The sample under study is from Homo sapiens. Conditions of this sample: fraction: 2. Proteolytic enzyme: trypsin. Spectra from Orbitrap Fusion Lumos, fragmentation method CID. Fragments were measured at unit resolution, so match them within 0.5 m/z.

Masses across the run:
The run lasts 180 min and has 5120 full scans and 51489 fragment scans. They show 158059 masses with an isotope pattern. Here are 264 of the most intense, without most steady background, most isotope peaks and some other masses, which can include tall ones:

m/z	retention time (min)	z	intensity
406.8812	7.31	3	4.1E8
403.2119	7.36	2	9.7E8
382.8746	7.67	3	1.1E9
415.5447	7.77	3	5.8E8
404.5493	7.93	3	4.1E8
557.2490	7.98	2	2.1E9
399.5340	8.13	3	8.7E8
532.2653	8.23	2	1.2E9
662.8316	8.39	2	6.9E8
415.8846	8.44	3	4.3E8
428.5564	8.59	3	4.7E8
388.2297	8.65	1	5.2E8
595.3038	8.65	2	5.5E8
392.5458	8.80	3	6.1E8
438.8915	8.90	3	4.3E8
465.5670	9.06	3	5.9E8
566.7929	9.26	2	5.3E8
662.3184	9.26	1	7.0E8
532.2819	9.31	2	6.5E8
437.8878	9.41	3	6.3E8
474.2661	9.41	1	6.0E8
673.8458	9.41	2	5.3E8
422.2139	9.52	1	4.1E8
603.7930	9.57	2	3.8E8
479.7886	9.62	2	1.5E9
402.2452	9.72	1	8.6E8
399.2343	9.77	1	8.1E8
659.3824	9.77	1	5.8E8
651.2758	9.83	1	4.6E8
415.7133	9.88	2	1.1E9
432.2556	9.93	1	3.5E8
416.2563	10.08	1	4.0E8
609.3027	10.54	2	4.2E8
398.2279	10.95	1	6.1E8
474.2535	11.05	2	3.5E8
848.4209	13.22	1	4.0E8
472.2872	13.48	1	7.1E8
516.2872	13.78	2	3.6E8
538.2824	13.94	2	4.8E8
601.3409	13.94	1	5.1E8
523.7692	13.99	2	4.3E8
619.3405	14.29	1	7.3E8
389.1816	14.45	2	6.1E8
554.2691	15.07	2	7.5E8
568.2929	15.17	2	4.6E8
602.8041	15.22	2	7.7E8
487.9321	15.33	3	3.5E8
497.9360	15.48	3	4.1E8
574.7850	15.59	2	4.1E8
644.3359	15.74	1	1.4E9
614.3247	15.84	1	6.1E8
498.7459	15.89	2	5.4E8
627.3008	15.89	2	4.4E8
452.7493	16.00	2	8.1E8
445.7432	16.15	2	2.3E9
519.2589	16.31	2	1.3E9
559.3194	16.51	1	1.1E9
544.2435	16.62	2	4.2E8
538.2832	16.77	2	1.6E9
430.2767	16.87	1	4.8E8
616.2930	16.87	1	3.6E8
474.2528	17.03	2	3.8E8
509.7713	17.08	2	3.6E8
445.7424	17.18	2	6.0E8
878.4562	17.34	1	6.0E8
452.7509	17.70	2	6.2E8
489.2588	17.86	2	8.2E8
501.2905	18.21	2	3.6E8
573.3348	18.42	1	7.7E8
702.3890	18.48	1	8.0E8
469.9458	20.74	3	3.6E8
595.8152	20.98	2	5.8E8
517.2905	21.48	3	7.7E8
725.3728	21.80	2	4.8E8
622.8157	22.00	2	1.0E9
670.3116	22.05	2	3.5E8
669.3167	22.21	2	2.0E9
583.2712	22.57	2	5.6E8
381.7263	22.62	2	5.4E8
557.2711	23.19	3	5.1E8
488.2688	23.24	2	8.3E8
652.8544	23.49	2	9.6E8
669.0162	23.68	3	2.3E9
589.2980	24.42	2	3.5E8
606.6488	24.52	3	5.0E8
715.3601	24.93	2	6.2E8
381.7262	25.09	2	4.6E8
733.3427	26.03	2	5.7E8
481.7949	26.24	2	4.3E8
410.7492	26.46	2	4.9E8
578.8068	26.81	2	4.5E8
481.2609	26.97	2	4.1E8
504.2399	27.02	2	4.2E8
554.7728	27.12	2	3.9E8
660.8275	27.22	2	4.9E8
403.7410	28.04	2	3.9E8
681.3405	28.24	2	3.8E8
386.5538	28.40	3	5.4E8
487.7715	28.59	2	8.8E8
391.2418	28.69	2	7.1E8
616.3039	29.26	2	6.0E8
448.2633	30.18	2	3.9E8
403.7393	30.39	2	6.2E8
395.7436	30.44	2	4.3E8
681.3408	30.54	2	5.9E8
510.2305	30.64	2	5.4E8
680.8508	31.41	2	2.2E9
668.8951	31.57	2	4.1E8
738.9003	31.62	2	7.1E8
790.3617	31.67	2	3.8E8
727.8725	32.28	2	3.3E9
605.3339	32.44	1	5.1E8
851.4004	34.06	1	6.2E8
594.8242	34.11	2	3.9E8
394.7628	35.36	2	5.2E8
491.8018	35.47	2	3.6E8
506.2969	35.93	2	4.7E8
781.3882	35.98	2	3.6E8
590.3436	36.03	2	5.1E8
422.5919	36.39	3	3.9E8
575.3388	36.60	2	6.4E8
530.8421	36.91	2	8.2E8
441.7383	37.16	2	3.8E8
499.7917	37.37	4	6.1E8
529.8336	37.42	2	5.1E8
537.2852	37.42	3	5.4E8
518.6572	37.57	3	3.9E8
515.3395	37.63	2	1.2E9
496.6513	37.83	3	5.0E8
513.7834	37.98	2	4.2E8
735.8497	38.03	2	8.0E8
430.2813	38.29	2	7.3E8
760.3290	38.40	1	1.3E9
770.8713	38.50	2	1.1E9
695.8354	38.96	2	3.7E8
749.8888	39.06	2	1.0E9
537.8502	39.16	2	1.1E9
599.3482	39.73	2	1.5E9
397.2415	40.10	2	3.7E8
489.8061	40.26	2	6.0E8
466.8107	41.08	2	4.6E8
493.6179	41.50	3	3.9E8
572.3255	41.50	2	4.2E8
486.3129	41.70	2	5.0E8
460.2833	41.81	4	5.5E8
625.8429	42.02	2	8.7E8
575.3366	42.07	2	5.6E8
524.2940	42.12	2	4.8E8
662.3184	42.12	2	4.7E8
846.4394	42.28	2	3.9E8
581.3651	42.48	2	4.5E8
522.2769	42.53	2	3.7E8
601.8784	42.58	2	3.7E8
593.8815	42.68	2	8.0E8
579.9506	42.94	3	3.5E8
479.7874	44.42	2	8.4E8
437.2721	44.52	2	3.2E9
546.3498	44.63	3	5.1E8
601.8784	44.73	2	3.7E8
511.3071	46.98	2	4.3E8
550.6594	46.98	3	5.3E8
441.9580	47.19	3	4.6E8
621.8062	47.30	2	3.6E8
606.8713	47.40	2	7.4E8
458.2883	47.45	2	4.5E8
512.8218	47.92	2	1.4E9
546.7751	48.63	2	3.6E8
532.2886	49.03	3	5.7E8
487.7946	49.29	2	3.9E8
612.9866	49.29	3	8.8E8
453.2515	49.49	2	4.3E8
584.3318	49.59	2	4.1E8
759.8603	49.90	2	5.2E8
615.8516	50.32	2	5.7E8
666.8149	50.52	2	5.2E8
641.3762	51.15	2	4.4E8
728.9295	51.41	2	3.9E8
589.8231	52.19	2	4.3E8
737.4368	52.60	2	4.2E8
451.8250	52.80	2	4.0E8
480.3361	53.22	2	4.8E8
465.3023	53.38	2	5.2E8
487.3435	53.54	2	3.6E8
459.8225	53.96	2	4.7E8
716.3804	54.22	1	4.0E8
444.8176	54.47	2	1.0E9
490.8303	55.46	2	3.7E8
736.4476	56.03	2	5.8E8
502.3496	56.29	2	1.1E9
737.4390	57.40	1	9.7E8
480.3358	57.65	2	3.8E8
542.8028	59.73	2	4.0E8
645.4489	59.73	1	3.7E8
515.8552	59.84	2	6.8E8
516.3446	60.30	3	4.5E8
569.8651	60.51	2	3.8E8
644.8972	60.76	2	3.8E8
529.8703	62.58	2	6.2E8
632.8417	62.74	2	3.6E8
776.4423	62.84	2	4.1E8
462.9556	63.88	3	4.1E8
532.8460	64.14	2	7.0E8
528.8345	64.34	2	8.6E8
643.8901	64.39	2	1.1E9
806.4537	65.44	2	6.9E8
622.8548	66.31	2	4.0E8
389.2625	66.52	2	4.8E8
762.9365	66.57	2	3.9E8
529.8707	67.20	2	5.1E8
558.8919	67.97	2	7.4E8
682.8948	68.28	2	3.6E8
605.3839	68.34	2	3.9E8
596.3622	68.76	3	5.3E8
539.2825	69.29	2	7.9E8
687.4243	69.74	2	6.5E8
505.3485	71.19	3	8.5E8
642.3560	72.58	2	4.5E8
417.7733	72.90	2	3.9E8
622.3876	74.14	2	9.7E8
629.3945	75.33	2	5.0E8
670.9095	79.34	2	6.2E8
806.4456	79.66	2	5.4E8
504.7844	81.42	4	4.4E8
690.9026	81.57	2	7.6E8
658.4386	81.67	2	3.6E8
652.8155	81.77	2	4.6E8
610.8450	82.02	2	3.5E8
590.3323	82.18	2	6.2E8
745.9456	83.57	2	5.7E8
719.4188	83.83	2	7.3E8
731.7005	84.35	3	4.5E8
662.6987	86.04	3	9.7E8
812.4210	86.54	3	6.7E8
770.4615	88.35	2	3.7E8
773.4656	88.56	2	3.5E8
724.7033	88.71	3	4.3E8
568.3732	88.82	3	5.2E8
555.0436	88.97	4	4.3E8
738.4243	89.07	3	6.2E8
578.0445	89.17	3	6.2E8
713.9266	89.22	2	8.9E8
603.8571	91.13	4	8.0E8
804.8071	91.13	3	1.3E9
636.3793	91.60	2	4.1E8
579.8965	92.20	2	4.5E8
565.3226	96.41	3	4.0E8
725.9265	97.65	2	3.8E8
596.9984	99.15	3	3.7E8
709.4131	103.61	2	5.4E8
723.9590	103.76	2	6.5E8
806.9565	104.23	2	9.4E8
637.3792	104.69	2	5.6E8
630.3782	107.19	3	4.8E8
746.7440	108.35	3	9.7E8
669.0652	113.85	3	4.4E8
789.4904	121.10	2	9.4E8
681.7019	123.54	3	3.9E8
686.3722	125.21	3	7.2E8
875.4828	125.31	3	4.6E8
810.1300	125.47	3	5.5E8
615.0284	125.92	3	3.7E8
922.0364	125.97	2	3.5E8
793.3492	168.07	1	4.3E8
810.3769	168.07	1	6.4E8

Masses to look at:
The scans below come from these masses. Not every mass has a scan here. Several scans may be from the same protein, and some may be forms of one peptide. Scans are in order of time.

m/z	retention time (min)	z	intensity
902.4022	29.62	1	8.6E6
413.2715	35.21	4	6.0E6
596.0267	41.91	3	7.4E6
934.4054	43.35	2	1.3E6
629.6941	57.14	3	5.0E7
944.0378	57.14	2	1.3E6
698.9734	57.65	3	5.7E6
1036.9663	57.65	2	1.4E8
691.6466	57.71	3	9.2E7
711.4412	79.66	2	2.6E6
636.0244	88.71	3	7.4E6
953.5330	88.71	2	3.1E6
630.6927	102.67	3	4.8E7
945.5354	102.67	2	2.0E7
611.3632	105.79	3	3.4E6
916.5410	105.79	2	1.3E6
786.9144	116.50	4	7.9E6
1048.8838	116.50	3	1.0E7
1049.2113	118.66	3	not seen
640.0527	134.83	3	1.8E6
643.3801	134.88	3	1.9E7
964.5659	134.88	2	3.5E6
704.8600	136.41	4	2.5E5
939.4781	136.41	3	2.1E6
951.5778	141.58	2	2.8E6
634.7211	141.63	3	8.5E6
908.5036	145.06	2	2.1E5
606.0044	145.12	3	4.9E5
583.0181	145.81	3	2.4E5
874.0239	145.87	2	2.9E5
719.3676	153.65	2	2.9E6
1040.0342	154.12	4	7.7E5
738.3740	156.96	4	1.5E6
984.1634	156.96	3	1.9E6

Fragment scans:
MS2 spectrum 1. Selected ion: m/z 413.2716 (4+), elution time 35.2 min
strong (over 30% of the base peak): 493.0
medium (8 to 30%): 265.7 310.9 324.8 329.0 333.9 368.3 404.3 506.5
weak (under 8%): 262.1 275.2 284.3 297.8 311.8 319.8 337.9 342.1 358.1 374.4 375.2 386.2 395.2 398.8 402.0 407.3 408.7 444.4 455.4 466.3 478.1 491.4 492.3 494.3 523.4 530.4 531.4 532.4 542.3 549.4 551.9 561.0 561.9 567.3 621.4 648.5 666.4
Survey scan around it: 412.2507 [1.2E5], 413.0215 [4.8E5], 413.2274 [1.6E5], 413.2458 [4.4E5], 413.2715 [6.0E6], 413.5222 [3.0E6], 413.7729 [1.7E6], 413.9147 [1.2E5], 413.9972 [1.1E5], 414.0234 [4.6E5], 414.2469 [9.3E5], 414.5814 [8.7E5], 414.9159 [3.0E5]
First choice: [+229.1629]-VHTVPK[+229.1629]PGK[+229.1629]
Assignment confidence: firm
Annotation: 493.0 (y5^2), 324.8 (b4-H2O^2), 333.9 (b4^2), 329.0 (y5^3 or b1), 265.7 (y3^2), 530.4 (y3), 284.3 (b3^2), 666.4 (b4), 561.0 (b6^2), 549.4 (b3-H2O), 531.4 (y3 isotope)

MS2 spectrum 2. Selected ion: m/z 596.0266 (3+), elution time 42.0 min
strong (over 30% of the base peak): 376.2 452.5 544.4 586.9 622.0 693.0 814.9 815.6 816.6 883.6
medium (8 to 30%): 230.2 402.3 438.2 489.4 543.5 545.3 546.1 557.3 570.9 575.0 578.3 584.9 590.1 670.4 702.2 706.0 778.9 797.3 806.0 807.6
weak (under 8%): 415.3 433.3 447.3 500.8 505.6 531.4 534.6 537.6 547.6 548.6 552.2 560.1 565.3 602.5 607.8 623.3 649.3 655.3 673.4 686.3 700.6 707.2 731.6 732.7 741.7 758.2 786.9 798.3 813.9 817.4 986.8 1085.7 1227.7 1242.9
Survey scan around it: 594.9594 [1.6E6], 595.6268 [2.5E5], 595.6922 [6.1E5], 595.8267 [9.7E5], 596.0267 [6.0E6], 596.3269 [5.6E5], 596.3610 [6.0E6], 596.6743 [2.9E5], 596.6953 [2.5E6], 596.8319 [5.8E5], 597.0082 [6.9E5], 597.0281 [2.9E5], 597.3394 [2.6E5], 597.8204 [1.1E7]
First choice: [+229.1629]-GDGSK[+229.1629]PLEPAK[+229.1629]
Assignment confidence: firm
Annotation: 622.0 (b8^2), 544.4 (y3), 693.0 (y9^2), 376.2 (y1), 452.5 (b5^2), 883.6 (y6), 557.3 (b7^2), 402.3 (b2), 230.2 (b3^2), 706.0 (b10^2), 546.1 (b4), 670.4 (b9^2), 545.3 (y3 isotope), 590.1 (p-H2O^3), 447.3 (y2), 673.4 (y4), 1242.9 (b8)

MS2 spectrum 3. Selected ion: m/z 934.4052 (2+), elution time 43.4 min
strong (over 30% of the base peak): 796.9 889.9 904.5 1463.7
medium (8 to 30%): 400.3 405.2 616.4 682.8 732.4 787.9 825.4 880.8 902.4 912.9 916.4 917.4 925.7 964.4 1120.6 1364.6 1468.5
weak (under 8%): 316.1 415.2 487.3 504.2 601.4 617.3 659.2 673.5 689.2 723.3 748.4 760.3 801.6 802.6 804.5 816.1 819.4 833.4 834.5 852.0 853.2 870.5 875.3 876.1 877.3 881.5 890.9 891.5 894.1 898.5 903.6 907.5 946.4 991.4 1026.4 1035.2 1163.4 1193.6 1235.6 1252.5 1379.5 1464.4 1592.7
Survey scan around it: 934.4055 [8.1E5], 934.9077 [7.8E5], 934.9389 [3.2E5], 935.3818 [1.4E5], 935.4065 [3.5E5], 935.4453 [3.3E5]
First choice: [+229.1629]-AVSEGC[+57.0215]ASEDEVEGEA
Assignment confidence: firm
Annotation: 1463.7 (b12), 904.5 (b7), 1120.6 (b9), 400.3 (b2), 616.4 (b4), 1364.6 (b11), 964.4 (y9), 925.7 (p-H2O^2), 1468.5 (y14), 405.2 (y4), 1592.7 (b13), 833.4 (b6), 748.4 (y7), 991.4 (b8), 1252.5 (y12), 1235.6 (b10), 487.3 (b3), 504.2 (y5), 834.5 (b6 isotope), 946.4 (y9-H2O), 617.3 (b4 isotope), 673.5 (b5)

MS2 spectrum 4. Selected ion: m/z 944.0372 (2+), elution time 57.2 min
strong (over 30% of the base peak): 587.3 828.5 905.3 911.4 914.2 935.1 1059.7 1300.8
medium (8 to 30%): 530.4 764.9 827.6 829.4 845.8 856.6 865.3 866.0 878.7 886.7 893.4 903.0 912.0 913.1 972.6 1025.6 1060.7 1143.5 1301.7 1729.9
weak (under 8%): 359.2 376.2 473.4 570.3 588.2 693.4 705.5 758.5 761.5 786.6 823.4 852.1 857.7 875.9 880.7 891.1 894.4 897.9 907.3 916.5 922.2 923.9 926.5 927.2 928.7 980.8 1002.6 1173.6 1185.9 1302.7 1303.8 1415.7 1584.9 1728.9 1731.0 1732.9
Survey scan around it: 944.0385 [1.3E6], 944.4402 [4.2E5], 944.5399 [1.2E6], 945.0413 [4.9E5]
First choice: [+229.1629]-EILQDK[+229.1629]DGLNQR
Assignment confidence: firm
Annotation: 1300.8 (b7), 587.3 (y5), 828.5 (b5), 1059.7 (y7), 935.1 (p-H2O^2), 764.9 (y11^2), 530.4 (y4), 1301.7 (b7 isotope), 1060.7 (y7 isotope), 829.4 (b5 isotope), 588.2 (y5 isotope), 359.2 (b1), 570.3 (y5-NH3), 1185.9 (b6), 1415.7 (y10), 1584.9 (b10)

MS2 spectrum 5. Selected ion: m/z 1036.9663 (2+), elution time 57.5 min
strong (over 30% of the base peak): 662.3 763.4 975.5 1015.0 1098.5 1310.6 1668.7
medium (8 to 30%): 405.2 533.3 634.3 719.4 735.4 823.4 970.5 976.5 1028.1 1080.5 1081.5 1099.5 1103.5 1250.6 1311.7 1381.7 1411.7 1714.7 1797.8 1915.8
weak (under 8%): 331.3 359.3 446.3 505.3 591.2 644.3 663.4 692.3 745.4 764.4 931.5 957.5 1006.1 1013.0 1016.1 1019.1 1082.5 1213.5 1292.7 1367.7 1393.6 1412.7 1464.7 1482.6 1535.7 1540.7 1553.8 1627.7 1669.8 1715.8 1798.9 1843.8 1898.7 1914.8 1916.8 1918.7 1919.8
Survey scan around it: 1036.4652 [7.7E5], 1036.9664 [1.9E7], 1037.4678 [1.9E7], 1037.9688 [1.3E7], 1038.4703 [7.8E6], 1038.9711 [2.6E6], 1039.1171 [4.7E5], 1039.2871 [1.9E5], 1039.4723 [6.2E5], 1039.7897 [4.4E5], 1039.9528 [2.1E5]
First choice: [+229.1629]-ESSETPDQFMTADETR
Assignment confidence: firm
Annotation: 975.5 (b7), 1098.5 (y9), 1310.6 (y11), 662.3 (b4), 763.4 (b5), 1668.7 (b13), 1411.7 (y12), 1081.5 (y9-NH3), 1028.1 (p-H2O^2), 405.2 (y3), 1714.7 (y15), 1080.5 (y9-H2O), 1103.5 (b8), 1250.6 (b9), 1797.8 (b14), 1381.7 (b10), 634.3 (a4), 970.5 (y8), 1099.5 (y9 isotope), 533.3 (b3), 1311.7 (y11 isotope), 735.4 (a5), 976.5 (b7 isotope), 823.4 (y7), 359.3 (b1), 692.3 (y6), 745.4 (b5-H2O), 1627.7 (y14), 1540.7 (y13), 446.3 (b2), 1482.6 (b11), 1412.7 (y12 isotope), 957.5 (b7-H2O), 1669.8 (b13 isotope), 644.3 (b4-H2O), 1553.8 (b12), 764.4 (b5 isotope), 1082.5 (y9-NH3 isotope), 1715.8 (y15 isotope), 1798.9 (b14 isotope), 505.3 (a3), 1213.5 (y10), 591.2 (y5), 331.3 (a1), 1898.7 (b15), 1393.6 (y12-H2O), 1292.7 (y11-H2O), 663.4 (b4 isotope), 1464.7 (b11-H2O), 1535.7 (b12-H2O)

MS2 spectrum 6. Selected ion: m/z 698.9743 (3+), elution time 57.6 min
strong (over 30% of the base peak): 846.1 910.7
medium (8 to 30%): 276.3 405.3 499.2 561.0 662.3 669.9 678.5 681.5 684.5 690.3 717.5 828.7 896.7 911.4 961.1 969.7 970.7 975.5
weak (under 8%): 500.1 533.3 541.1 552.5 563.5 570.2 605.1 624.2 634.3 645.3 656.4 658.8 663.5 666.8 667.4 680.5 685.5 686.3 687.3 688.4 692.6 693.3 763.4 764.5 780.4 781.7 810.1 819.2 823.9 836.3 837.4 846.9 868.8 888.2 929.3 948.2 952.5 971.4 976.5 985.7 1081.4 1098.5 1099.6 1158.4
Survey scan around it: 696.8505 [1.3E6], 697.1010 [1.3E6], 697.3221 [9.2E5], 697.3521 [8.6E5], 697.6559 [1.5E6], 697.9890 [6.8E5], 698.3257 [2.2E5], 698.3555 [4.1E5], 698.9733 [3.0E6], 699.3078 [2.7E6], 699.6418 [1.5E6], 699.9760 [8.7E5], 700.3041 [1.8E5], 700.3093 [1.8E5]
Compared with scan 5, this peptide measures about 21.98 Da heavier. The peaks in common include that scan's b3, b4, b5, y3, y8 and y9.
First choice: [+229.1629]-ESSETPDQFMTADETR + a sodium ion in place of a proton (+21.982 Da) (site open)
Assignment confidence: good
Annotation: 910.7 (b14^2), 846.1 (b13^2), 276.3 (y2), 717.5 (y12^2), 662.3 (b4), 499.2 (b7^2), 970.7 (y8), 405.3 (y3), 961.1 (b15^2), 763.4 (b5), 1098.5 (y9), 666.8 (y11^2), 1099.6 (y9 isotope), 563.5 (b8^2), 533.3 (b3), 764.5 (b5 isotope)

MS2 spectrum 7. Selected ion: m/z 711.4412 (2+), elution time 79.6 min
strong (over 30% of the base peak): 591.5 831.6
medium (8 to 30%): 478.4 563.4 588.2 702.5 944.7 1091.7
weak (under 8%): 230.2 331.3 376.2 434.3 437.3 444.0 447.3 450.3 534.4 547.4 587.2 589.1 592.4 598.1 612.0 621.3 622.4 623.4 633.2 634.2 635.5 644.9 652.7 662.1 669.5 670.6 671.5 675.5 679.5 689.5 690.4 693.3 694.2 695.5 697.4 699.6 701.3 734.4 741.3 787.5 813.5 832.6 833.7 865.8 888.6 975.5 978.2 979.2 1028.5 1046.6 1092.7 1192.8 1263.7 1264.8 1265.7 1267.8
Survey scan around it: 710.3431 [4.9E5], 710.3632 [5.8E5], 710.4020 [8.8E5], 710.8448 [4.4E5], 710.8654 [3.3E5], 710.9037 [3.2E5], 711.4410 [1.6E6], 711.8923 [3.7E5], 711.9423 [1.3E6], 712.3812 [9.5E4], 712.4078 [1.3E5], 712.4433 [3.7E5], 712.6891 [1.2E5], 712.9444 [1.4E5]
First choice: [+229.1629]-TFIPVTSAK[+229.1629]
Assignment confidence: firm
Annotation: 831.6 (y6), 591.5 (b3), 478.4 (b2), 563.4 (a3), 702.5 (p-H2O^2), 944.7 (y7), 1091.7 (y8), 832.6 (y6 isotope), 635.5 (y4), 787.5 (b5), 331.3 (b1), 376.2 (y1), 534.4 (y3), 592.4 (b3 isotope), 447.3 (y2), 888.6 (b6), 450.3 (a2), 1046.6 (b8), 975.5 (b7), 734.4 (y5), 1092.7 (y8 isotope)

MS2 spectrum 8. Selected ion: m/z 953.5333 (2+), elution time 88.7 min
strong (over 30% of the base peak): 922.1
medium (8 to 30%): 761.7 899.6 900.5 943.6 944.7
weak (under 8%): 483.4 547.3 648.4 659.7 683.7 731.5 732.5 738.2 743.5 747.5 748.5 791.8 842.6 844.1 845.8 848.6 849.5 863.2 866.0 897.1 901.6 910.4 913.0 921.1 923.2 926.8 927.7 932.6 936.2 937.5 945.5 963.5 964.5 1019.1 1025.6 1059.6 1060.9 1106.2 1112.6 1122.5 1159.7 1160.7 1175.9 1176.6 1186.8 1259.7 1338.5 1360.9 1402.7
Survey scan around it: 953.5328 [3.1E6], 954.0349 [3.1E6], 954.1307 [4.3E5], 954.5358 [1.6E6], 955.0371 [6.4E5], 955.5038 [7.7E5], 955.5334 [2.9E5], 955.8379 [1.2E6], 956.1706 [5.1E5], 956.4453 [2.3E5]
First choice: [+229.1629]-GM[+15.9949]ITVTDPDLIEK[+229.1629]
Assignment confidence: firm
Annotation: 944.7 (p-H2O^2), 943.6 (y6), 963.5 (b7), 731.5 (y4), 964.5 (b7 isotope), 732.5 (y4 isotope), 747.5 (b5), 748.5 (b5 isotope)

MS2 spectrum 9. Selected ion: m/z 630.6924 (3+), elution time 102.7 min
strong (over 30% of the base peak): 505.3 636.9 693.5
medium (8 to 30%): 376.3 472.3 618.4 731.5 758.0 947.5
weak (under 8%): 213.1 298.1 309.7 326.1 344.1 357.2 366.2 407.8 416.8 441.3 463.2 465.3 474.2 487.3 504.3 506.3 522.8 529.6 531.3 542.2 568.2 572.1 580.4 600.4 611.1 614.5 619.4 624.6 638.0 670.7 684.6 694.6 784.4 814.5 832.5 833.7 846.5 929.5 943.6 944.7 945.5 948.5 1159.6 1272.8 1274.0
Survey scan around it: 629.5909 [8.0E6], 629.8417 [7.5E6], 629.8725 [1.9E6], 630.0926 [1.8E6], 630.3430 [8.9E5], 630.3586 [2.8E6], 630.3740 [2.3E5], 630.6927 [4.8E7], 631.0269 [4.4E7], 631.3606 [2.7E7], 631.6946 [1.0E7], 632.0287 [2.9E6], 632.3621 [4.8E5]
Against scan 8, the neutral mass is about 16.00 Da lighter. Shared peaks include scan 8's y4 and y6. Moved by the same mass: that scan's b7 to 947.5.
First choice: [+229.1629]-GMITVTDPDLIEK[+229.1629]
Assignment confidence: firm
Annotation: 693.5 (b11^2), 505.3 (y2), 636.9 (b10^2), 472.3 (y6^2), 947.5 (b7), 376.3 (y1), 618.4 (y3), 758.0 (b12^2), 731.5 (y4), 943.6 (y6), 832.5 (b6), 684.6 (b11-H2O^2), 1272.8 (b10), 506.3 (y2 isotope), 948.5 (b7 isotope), 487.3 (y2-H2O), 619.4 (y3 isotope), 522.8 (b8^2), 944.7 (y6 isotope)

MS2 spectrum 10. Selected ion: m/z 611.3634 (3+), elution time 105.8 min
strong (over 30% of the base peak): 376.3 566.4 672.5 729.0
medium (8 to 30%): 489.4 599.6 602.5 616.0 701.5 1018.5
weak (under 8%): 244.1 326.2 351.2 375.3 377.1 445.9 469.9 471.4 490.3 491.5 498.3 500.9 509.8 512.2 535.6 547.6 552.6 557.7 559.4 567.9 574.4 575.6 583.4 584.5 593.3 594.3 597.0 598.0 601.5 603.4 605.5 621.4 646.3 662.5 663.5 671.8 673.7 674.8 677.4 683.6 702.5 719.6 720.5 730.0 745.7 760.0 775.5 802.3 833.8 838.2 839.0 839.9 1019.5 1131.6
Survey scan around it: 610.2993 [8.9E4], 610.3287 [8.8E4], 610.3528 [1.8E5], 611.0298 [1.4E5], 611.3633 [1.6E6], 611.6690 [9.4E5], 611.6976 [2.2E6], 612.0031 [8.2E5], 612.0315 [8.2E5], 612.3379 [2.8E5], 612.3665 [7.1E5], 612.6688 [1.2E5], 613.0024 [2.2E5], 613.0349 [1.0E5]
First choice: [+229.1629]-DLTSEDQIVLLK[+229.1629]
Assignment confidence: firm
Annotation: 729.0 (b11^2), 672.5 (b10^2), 376.3 (y1), 566.4 (b8^2), 489.4 (y2), 602.5 (y3), 616.0 (b9^2), 701.5 (y4), 1018.5 (b7), 509.8 (b7^2), 1131.6 (b8), 663.5 (b10-H2O^2), 603.4 (y3 isotope), 490.3 (y2 isotope), 445.9 (b6^2), 559.4 (b3), 584.5 (y3-H2O), 500.9 (b7-H2O^2), 1019.5 (b7 isotope), 702.5 (y4 isotope)

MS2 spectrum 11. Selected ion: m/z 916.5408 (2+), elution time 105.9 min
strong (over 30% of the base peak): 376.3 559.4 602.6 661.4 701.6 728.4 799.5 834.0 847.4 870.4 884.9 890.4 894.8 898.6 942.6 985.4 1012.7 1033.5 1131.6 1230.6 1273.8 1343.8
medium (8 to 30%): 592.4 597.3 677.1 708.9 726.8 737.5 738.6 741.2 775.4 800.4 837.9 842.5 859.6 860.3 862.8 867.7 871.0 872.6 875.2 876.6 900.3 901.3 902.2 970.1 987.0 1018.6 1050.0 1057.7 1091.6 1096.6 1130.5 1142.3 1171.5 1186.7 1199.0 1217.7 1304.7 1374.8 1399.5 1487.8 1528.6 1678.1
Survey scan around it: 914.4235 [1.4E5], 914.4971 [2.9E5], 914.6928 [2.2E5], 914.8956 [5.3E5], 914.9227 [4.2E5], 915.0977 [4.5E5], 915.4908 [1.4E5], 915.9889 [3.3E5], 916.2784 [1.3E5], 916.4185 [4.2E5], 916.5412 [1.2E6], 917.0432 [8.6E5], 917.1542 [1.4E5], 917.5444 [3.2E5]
Same neutral mass as scan 10, in a different charge state and at about the same time. Shared peaks include scan 10's b3, b7, b8, y1, y3 and y4.
First choice: [+229.1629]-DLTSEDQIVLLK[+229.1629]
Assignment confidence: firm
Annotation: 890.4 (b6), 942.6 (y6), 1131.6 (b8), 376.3 (y1), 1230.6 (b9), 602.6 (y3), 701.6 (y4), 559.4 (b3), 1343.8 (b10), 1273.8 (y9), 1374.8 (y10), 1018.6 (b7), 1057.7 (y7), 775.4 (b5), 1487.8 (y11), 1186.7 (y8)

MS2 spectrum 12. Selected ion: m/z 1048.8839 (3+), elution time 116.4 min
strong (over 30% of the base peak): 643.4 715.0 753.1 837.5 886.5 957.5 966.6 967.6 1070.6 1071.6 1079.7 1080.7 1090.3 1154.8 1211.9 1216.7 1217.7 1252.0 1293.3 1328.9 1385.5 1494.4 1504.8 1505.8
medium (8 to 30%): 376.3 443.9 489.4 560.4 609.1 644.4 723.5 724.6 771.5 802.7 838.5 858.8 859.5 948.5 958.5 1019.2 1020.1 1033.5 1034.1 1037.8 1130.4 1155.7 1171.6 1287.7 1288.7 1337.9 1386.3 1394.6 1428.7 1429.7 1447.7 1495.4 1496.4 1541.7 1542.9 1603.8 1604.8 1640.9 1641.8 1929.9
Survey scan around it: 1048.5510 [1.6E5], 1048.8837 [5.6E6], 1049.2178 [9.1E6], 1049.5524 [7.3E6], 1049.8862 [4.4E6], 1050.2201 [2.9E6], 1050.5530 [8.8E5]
First choice: [+229.1629]-QLGDNEAITQEIVGC[+57.0215]AHLENYALK[+229.1629]
Assignment confidence: firm
Annotation: 1070.6 (b8), 966.6 (y6), 715.0 (b11^2), 1154.8 (b19^2), 1079.7 (y7), 1252.0 (y20^2), 957.5 (b7), 1504.8 (y11), 1216.7 (y8), 837.5 (y5), 1090.3 (b18^2), 753.1 (y11^2), 643.4 (b4), 1071.6 (b8 isotope), 1385.5 (b23^2), 1328.9 (b22^2), 1293.3 (b21^2), 967.6 (y6 isotope), 1211.9 (b20^2), 1505.8 (y11 isotope), 886.5 (b6), 1080.7 (y7 isotope), 1217.7 (y8 isotope), 560.4 (y3), 1640.9 (b13), 802.7 (y12^2), 958.5 (b7 isotope), 609.1 (y8^2), 1394.6 (y23^2), 1287.7 (y9), 1171.6 (b9), 1033.5 (b17^2), 376.3 (y1), 1428.7 (b11), 723.5 (y4), 1541.7 (b12), 1429.7 (b11 isotope), 1604.8 (y12 isotope), 1641.8 (b13 isotope), 1603.8 (y12), 644.4 (b4 isotope), 858.8 (y13^2), 489.4 (y2), 838.5 (y5 isotope), 1337.9 (y22^2), 1542.9 (b12 isotope), 1447.7 (y10), 1130.4 (y18^2), 1288.7 (y9 isotope), 443.9 (b6^2), 948.5 (y6-H2O), 771.5 (b12^2)

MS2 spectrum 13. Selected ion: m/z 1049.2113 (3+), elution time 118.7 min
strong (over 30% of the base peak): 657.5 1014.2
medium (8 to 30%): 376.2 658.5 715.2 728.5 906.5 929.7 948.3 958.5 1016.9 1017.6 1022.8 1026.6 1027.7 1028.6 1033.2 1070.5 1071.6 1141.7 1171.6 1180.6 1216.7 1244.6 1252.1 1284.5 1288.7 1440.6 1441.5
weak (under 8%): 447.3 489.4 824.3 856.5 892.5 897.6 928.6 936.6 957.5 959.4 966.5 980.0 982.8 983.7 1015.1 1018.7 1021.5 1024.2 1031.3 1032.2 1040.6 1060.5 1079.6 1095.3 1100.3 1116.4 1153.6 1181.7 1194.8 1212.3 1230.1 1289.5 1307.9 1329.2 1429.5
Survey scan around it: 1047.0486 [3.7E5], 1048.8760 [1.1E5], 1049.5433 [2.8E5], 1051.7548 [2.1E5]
Compared with scan 12, the neutral mass is about 0.98 Da heavier. Shared peaks include that scan's b9, b20^2, y1, y2, y6, y7, y8 and y20^2.
First choice: [+229.1629]-QLGDNEAITQ[+0.9840]EIVGC[+57.0215]AHLENYALK[+229.1629]
Assignment confidence: tentative
Next best: [+229.1629]-QLGDN[+0.9840]EAITQEIVGC[+57.0215]AHLENYALK[+229.1629] - speculative; [+229.1629]-QLGDNEAITQEIVGC[+57.0215]AHLEN[+0.9840]YALK[+229.1629] - speculative
The peaks do not settle the modification site.
Annotation, taking the likeliest candidate: 1284.5 (b21-H2O^2), 1070.5 (b8), 1071.6 (b8 isotope), 1171.6 (b9), 376.2 (y1), 1216.7 (y8), 1252.1 (y20^2), 957.5 (b7), 1095.3 (y17^2), 1212.3 (b20^2), 1153.6 (b9-H2O), 966.5 (y6), 1079.6 (y7), 489.4 (y2)

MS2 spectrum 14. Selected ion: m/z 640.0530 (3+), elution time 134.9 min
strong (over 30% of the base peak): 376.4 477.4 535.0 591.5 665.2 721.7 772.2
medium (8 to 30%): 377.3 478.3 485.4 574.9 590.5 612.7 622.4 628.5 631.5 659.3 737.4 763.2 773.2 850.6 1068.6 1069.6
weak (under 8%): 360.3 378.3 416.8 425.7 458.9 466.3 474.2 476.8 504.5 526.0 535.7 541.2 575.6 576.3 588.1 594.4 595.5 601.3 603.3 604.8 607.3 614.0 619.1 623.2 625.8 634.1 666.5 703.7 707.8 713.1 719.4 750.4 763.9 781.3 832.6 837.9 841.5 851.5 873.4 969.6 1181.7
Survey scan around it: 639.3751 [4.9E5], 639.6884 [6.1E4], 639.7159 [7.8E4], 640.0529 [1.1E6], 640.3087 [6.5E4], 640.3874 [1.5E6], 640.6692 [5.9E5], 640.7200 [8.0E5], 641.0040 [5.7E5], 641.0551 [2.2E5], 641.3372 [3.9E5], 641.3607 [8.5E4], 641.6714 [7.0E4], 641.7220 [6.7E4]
First choice: [+229.1629]-VAALEQQVLM[+15.9949]LTK[+229.1629]
Assignment confidence: firm
Annotation: 665.2 (b10^2), 772.2 (b12^2), 376.4 (y1), 477.4 (y2), 535.0 (b8^2), 721.7 (b11^2), 591.5 (b9^2), 590.5 (y3), 737.4 (y4), 763.2 (b12-H2O^2), 485.4 (b7^2), 850.6 (y5), 377.3 (y1 isotope), 1068.6 (b8), 478.3 (y2 isotope), 1181.7 (b9), 851.5 (y5 isotope), 832.6 (y5-H2O), 969.6 (b7), 841.5 (b6)

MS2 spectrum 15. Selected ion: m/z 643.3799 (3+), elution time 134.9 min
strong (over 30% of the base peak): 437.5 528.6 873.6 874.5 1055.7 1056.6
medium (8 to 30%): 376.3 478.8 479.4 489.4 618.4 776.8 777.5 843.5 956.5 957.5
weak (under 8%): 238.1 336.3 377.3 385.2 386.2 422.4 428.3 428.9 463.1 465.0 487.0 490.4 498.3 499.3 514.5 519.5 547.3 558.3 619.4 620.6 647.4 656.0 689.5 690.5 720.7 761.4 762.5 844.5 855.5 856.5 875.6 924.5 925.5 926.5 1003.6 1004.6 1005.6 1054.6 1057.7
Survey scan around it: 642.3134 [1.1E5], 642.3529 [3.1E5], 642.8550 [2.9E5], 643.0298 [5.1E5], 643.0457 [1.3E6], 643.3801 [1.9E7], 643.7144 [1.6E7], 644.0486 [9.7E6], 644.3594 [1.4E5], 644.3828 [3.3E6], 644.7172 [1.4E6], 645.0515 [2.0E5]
First choice: [+229.1629]-WAALGDLVPSAELK[+229.1629]
Assignment confidence: firm
Annotation: 437.5 (y6^2), 528.6 (b8^2), 873.6 (y6), 1055.7 (b8), 874.5 (y6 isotope), 1056.6 (b8 isotope), 478.8 (b7^2), 376.3 (y1), 956.5 (b7), 618.4 (y3), 776.8 (b13^2), 843.5 (b6), 489.4 (y2), 957.5 (b7 isotope), 855.5 (y6-H2O), 619.4 (y3 isotope), 844.5 (b6 isotope), 487.0 (y7^2), 689.5 (y4), 377.3 (y1 isotope), 656.0 (b11^2), 490.4 (y2 isotope), 690.5 (y4 isotope), 558.3 (b3)

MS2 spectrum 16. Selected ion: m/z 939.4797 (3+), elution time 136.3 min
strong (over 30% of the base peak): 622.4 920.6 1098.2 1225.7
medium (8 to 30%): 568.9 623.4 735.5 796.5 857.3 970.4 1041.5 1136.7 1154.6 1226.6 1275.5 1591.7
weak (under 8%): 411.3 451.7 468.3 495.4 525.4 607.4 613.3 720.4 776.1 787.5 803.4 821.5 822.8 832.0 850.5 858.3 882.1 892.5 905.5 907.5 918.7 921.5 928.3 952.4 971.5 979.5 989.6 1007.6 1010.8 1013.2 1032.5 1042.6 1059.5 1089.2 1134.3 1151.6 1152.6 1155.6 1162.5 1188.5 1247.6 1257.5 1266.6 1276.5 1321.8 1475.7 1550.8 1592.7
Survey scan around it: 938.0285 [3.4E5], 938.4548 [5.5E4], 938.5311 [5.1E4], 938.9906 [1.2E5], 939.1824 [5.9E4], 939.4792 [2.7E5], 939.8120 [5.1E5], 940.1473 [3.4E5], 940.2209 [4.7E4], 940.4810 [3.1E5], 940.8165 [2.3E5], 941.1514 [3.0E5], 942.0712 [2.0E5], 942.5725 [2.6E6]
First choice: [+229.1629]-YVDLTVSFAPDIDGDEDLPGPPVR
Assignment confidence: firm
Annotation: 622.4 (y6), 1098.2 (b18^2), 1225.7 (b9), 920.6 (b6), 796.5 (y15^2), 1154.6 (b8), 623.4 (y6 isotope), 1041.5 (b17^2), 1591.7 (y15), 1226.6 (b9 isotope), 735.5 (y7), 1136.7 (b8-H2O), 921.5 (b6 isotope), 832.0 (y16^2), 1151.6 (y11), 1007.6 (b7), 1266.6 (y12), 720.4 (b4), 821.5 (b5), 1550.8 (b12), 1032.5 (b17-H2O^2), 979.5 (y9), 850.5 (y8), 776.1 (b12^2), 1155.6 (b8 isotope), 1592.7 (y15 isotope), 468.3 (y4), 892.5 (a6), 525.4 (y5), 607.4 (b3), 905.5 (y17^2), 1321.8 (b23^2), 803.4 (b5-H2O), 1152.6 (y11 isotope)

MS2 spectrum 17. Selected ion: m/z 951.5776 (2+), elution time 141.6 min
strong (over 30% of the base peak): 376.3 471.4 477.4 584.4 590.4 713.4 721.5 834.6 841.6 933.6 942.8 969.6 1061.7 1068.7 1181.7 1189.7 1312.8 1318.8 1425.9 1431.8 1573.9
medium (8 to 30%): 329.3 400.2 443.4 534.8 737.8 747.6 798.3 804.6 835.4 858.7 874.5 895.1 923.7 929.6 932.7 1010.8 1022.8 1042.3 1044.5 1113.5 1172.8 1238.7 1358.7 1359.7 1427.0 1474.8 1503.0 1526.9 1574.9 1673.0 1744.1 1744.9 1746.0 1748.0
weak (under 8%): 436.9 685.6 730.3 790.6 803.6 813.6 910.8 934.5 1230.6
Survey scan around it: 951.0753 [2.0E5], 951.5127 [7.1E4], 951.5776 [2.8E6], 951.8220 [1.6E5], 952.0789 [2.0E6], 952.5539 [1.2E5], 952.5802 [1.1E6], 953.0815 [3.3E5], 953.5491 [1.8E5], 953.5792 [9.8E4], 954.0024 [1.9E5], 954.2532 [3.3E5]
Relative to scan 14, the neutral mass is about 16.00 Da lighter. The peaks in common include that scan's b6, b7, b8, b9, y1, y2 and y3. Shifted by that mass: that scan's y4 to 721.5, y5 to 834.6.
First choice: [+229.1629]-VAALEQQVLMLTK[+229.1629]
Assignment confidence: firm
Annotation: 834.6 (y5), 1068.7 (b8), 933.6 (y6), 713.4 (b5), 1181.7 (b9), 1318.8 (y9), 721.5 (y4), 841.6 (b6), 1189.7 (y8), 969.6 (b7), 1061.7 (y7), 584.4 (b4), 471.4 (b3), 477.4 (y2), 1573.9 (y12), 1312.8 (b10), 590.4 (y3), 942.8 (p-H2O^2), 1425.9 (b11), 376.3 (y1), 1431.8 (y10), 1526.9 (b12), 400.2 (b2), 329.3 (b1), 1503.0 (y11), 1172.8 (y8-NH3), 1574.9 (y12 isotope), 835.4 (y5 isotope), 1427.0 (b11 isotope), 443.4 (a3), 813.6 (a6), 934.5 (y6 isotope), 685.6 (a5)

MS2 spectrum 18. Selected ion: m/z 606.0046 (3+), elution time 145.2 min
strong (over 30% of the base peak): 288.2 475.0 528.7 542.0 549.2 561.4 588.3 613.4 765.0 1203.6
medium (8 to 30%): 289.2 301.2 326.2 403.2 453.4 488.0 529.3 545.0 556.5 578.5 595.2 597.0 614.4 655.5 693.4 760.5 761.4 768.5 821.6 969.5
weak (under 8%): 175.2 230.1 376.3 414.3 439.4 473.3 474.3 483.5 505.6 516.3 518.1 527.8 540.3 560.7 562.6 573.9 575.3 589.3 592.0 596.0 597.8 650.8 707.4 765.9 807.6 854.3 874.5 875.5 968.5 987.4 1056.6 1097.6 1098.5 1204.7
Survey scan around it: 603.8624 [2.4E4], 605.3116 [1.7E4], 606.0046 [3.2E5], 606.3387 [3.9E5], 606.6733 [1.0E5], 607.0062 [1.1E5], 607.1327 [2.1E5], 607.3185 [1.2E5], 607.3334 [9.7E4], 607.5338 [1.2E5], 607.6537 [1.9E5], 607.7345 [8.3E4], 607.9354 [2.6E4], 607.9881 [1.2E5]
First choice: [+229.1629]-ALQLLHC[+47.9847]FPLDIR
Assignment confidence: good
Annotation: 765.0 (b11^2), 613.4 (y5), 528.7 (b7^2), 288.2 (y2), 1203.6 (b8), 760.5 (y6), 821.6 (b12^2), 403.2 (y3), 768.5 (b5), 655.5 (b4), 453.4 (b6^2), 614.4 (y5 isotope), 761.4 (y6 isotope), 301.2 (b1), 707.4 (b10^2), 175.2 (y1), 414.3 (b2), 1204.7 (b8 isotope), 650.8 (b9^2), 1056.6 (b7), 516.3 (y4)

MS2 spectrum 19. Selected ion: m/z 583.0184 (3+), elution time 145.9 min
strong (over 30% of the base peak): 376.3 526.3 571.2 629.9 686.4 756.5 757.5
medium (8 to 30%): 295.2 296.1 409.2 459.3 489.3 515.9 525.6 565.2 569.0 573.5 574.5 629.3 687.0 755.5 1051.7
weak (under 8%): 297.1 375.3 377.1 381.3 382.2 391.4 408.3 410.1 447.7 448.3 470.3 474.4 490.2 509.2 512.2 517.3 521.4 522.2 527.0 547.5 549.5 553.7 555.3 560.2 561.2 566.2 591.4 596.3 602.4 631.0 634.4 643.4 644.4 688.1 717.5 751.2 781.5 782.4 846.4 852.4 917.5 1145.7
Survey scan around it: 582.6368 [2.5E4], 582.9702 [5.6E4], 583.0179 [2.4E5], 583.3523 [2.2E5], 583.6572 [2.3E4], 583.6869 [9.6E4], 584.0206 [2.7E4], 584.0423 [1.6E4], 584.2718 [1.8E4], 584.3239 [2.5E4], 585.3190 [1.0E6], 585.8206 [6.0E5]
First choice: [+229.1629]-FVDPSAALDLLK[+229.1629]
Assignment confidence: firm
Annotation: 686.4 (b11^2 or y11^2), 629.9 (b10^2), 376.3 (y1), 489.3 (y2), 573.5 (b9^2), 515.9 (b8^2), 459.3 (b7^2), 717.5 (y4), 448.3 (a2), 490.2 (y2 isotope), 602.4 (y3), 917.5 (b7), 1145.7 (b9), 846.4 (b6), 591.4 (b3)

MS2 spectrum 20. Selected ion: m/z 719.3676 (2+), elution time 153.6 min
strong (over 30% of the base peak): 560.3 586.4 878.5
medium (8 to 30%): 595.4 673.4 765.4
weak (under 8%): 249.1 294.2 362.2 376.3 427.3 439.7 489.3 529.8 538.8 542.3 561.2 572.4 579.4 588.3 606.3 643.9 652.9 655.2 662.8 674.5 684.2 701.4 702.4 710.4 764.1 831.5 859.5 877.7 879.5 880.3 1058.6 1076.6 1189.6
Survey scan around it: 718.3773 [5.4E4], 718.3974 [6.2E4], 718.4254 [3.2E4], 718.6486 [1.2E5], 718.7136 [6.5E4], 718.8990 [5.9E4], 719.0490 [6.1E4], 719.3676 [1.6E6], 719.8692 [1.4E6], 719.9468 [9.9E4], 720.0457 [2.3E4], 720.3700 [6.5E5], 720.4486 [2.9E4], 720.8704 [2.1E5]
First choice: [+229.1629]-MAFWLPTIDD
Assignment confidence: firm
Annotation: 878.5 (b5), 560.3 (y5), 765.4 (b4), 673.4 (y6), 879.5 (b5 isotope), 561.2 (y5 isotope), 1058.6 (b7-H2O), 1076.6 (b7), 1189.6 (b8), 579.4 (b3), 542.3 (y5-H2O), 859.5 (y7), 362.2 (y3), 674.5 (y6 isotope), 249.1 (y2)

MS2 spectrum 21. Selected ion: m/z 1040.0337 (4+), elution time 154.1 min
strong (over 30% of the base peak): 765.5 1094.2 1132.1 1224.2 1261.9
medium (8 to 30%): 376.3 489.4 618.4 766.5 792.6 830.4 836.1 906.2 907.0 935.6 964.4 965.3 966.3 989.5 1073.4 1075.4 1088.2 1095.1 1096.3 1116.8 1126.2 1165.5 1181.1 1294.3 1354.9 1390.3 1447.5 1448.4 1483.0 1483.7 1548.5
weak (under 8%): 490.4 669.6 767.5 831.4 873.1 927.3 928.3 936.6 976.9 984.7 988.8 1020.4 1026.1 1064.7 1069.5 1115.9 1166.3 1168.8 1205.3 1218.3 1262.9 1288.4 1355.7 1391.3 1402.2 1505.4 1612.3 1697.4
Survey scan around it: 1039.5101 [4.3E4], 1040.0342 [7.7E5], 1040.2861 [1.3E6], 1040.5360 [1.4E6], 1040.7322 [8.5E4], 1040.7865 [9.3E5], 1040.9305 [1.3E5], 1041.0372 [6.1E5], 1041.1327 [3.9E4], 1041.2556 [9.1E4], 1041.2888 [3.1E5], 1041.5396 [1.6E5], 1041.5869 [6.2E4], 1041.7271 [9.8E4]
First choice: [+229.1629]-TAQDANPLDSIDLSSAVFDC[+57.0215]K[+229.1629]ADAEEGIFEIK[+229.1629]
Assignment confidence: good
Annotation: 765.5 (y4), 906.2 (b16-H2O^2), 766.5 (y4 isotope), 618.4 (y3), 1483.0 (b24^2), 376.3 (y1), 489.4 (y2), 836.1 (b14^2), 792.6 (b13^2), 830.4 (b6), 1447.5 (b23^2), 935.6 (y6), 1165.5 (y16^2), 964.4 (b17^2), 490.4 (y2 isotope), 831.4 (b6 isotope), 936.6 (y6 isotope), 1064.7 (y7), 1355.7 (b11), 984.7 (y13^2)

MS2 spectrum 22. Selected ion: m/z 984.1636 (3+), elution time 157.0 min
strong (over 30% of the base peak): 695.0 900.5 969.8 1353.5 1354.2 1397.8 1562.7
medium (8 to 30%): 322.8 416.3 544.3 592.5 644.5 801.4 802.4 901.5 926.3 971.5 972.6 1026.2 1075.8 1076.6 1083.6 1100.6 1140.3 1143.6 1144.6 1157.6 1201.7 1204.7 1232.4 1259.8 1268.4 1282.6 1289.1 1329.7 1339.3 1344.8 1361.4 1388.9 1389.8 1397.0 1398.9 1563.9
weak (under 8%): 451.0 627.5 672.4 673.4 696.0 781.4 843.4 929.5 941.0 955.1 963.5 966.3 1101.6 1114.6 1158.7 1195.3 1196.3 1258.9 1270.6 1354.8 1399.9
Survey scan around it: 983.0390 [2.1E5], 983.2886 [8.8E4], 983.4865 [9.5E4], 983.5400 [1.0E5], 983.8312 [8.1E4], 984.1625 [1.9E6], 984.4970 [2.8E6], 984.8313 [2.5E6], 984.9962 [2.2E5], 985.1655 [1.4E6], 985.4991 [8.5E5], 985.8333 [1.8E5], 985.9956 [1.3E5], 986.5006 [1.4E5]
First choice: [+229.1629]-WQQEVAETVFDTINAETDRLEAR
Assignment confidence: firm
Annotation: 1353.5 (b21^2), 695.0 (y12^2), 900.5 (b5), 1562.7 (b11), 1388.9 (b22^2), 801.4 (b4), 926.3 (y16^2), 1563.9 (b11 isotope), 1100.6 (b7), 971.5 (b6), 1075.8 (y19^2), 1268.4 (y22^2), 1157.6 (y10-NH3), 322.8 (y5^2), 972.6 (b6 isotope), 1026.2 (y18^2), 644.5 (y5), 1201.7 (b8), 1140.3 (y20^2), 901.5 (b5 isotope), 544.3 (b2), 1232.4 (b19^2), 1083.6 (b7-NH3), 416.3 (b1), 802.4 (b4 isotope), 1282.6 (b9-H2O), 1289.1 (b20^2), 1101.6 (b7 isotope), 627.5 (y5-NH3), 843.4 (y7-NH3), 1195.3 (y21-H2O^2), 672.4 (b3), 1158.7 (y10-NH3 isotope), 1270.6 (y11-NH3)

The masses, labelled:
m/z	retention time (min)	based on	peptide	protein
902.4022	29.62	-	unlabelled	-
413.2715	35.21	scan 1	[+229.1629]-VHTVPK[+229.1629]PGK[+229.1629]	ATE1
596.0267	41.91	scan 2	[+229.1629]-GDGSK[+229.1629]PLEPAK[+229.1629]	MYCBP2
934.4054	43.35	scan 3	[+229.1629]-AVSEGC[+57.0215]ASEDEVEGEA	TBC1D2
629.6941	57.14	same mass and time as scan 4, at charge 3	[+229.1629]-EILQDK[+229.1629]DGLNQR	NOL6
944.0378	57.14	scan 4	[+229.1629]-EILQDK[+229.1629]DGLNQR	NOL6
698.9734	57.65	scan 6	[+229.1629]-ESSETPDQFMTADETR with a sodium ion in place of a proton (+21.982 Da); the site is not settled	CD44
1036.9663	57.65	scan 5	[+229.1629]-ESSETPDQFMTADETR	CD44
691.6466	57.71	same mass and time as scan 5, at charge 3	[+229.1629]-ESSETPDQFMTADETR	CD44
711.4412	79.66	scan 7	[+229.1629]-TFIPVTSAK[+229.1629]	CD44
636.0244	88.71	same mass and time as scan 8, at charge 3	[+229.1629]-GM[+15.9949]ITVTDPDLIEK[+229.1629]	UBA6
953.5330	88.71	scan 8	[+229.1629]-GM[+15.9949]ITVTDPDLIEK[+229.1629]	UBA6
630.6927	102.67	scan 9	[+229.1629]-GMITVTDPDLIEK[+229.1629]	UBA6
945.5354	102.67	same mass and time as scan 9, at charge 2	[+229.1629]-GMITVTDPDLIEK[+229.1629]	UBA6
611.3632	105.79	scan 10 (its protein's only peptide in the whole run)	[+229.1629]-DLTSEDQIVLLK[+229.1629]	VDR (rests on one peptide)
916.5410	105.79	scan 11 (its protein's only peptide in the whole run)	[+229.1629]-DLTSEDQIVLLK[+229.1629]	VDR (rests on one peptide)
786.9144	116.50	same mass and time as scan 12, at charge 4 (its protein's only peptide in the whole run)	[+229.1629]-QLGDNEAITQEIVGC[+57.0215]AHLENYALK[+229.1629]	VTA1 (rests on one peptide)
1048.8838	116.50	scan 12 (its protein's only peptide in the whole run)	[+229.1629]-QLGDNEAITQEIVGC[+57.0215]AHLENYALK[+229.1629]	VTA1 (rests on one peptide)
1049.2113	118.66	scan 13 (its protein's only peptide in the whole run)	[+229.1629]-QLGDNEAITQ[+0.9840]EIVGC[+57.0215]AHLENYALK[+229.1629] (site uncertain)	VTA1 (rests on one peptide)
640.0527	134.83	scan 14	[+229.1629]-VAALEQQVLM[+15.9949]LTK[+229.1629]	TBC1D2
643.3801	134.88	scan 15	[+229.1629]-WAALGDLVPSAELK[+229.1629]	TBC1D2
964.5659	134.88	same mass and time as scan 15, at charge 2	[+229.1629]-WAALGDLVPSAELK[+229.1629]	TBC1D2
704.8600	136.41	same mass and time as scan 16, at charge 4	[+229.1629]-YVDLTVSFAPDIDGDEDLPGPPVR	UBA6
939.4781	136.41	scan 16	[+229.1629]-YVDLTVSFAPDIDGDEDLPGPPVR	UBA6
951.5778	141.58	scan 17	[+229.1629]-VAALEQQVLMLTK[+229.1629]	TBC1D2
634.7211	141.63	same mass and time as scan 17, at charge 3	[+229.1629]-VAALEQQVLMLTK[+229.1629]	TBC1D2
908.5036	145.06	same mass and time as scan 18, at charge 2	[+229.1629]-ALQLLHC[+47.9847]FPLDIR	UBA6
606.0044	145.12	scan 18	[+229.1629]-ALQLLHC[+47.9847]FPLDIR	UBA6
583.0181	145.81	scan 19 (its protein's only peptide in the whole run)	[+229.1629]-FVDPSAALDLLK[+229.1629]	USP28 (rests on one peptide)
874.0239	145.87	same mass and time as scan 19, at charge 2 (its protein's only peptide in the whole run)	[+229.1629]-FVDPSAALDLLK[+229.1629]	USP28 (rests on one peptide)
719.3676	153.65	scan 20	[+229.1629]-MAFWLPTIDD	WDR82
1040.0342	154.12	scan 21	[+229.1629]-TAQDANPLDSIDLSSAVFDC[+57.0215]K[+229.1629]ADAEEGIFEIK[+229.1629]	TBC1D2
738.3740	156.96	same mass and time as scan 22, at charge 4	[+229.1629]-WQQEVAETVFDTINAETDRLEAR	GRK2
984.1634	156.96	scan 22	[+229.1629]-WQQEVAETVFDTINAETDRLEAR	GRK2

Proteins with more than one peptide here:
- Scans 3, 14, 15, 17 and 21: 4 peptides of TBC1 domain family member 2A (TBC1D2, Q9BYX2). These scans cover residues 83-114, 308-320, 606-619 and 913-928 of its 928 residues.
- Scans 5, 6 and 7: 2 peptides of CD44 antigen (CD44, P16070). These scans cover residues 572-580 and 716-731 of its 742 residues.
- Scans 8, 9, 16 and 18: 3 peptides of Ubiquitin-like modifier-activating enzyme 6 (UBA6, A0AVT1). These scans cover residues 491-503, 715-727 and 1021-1044 of its 1052 residues.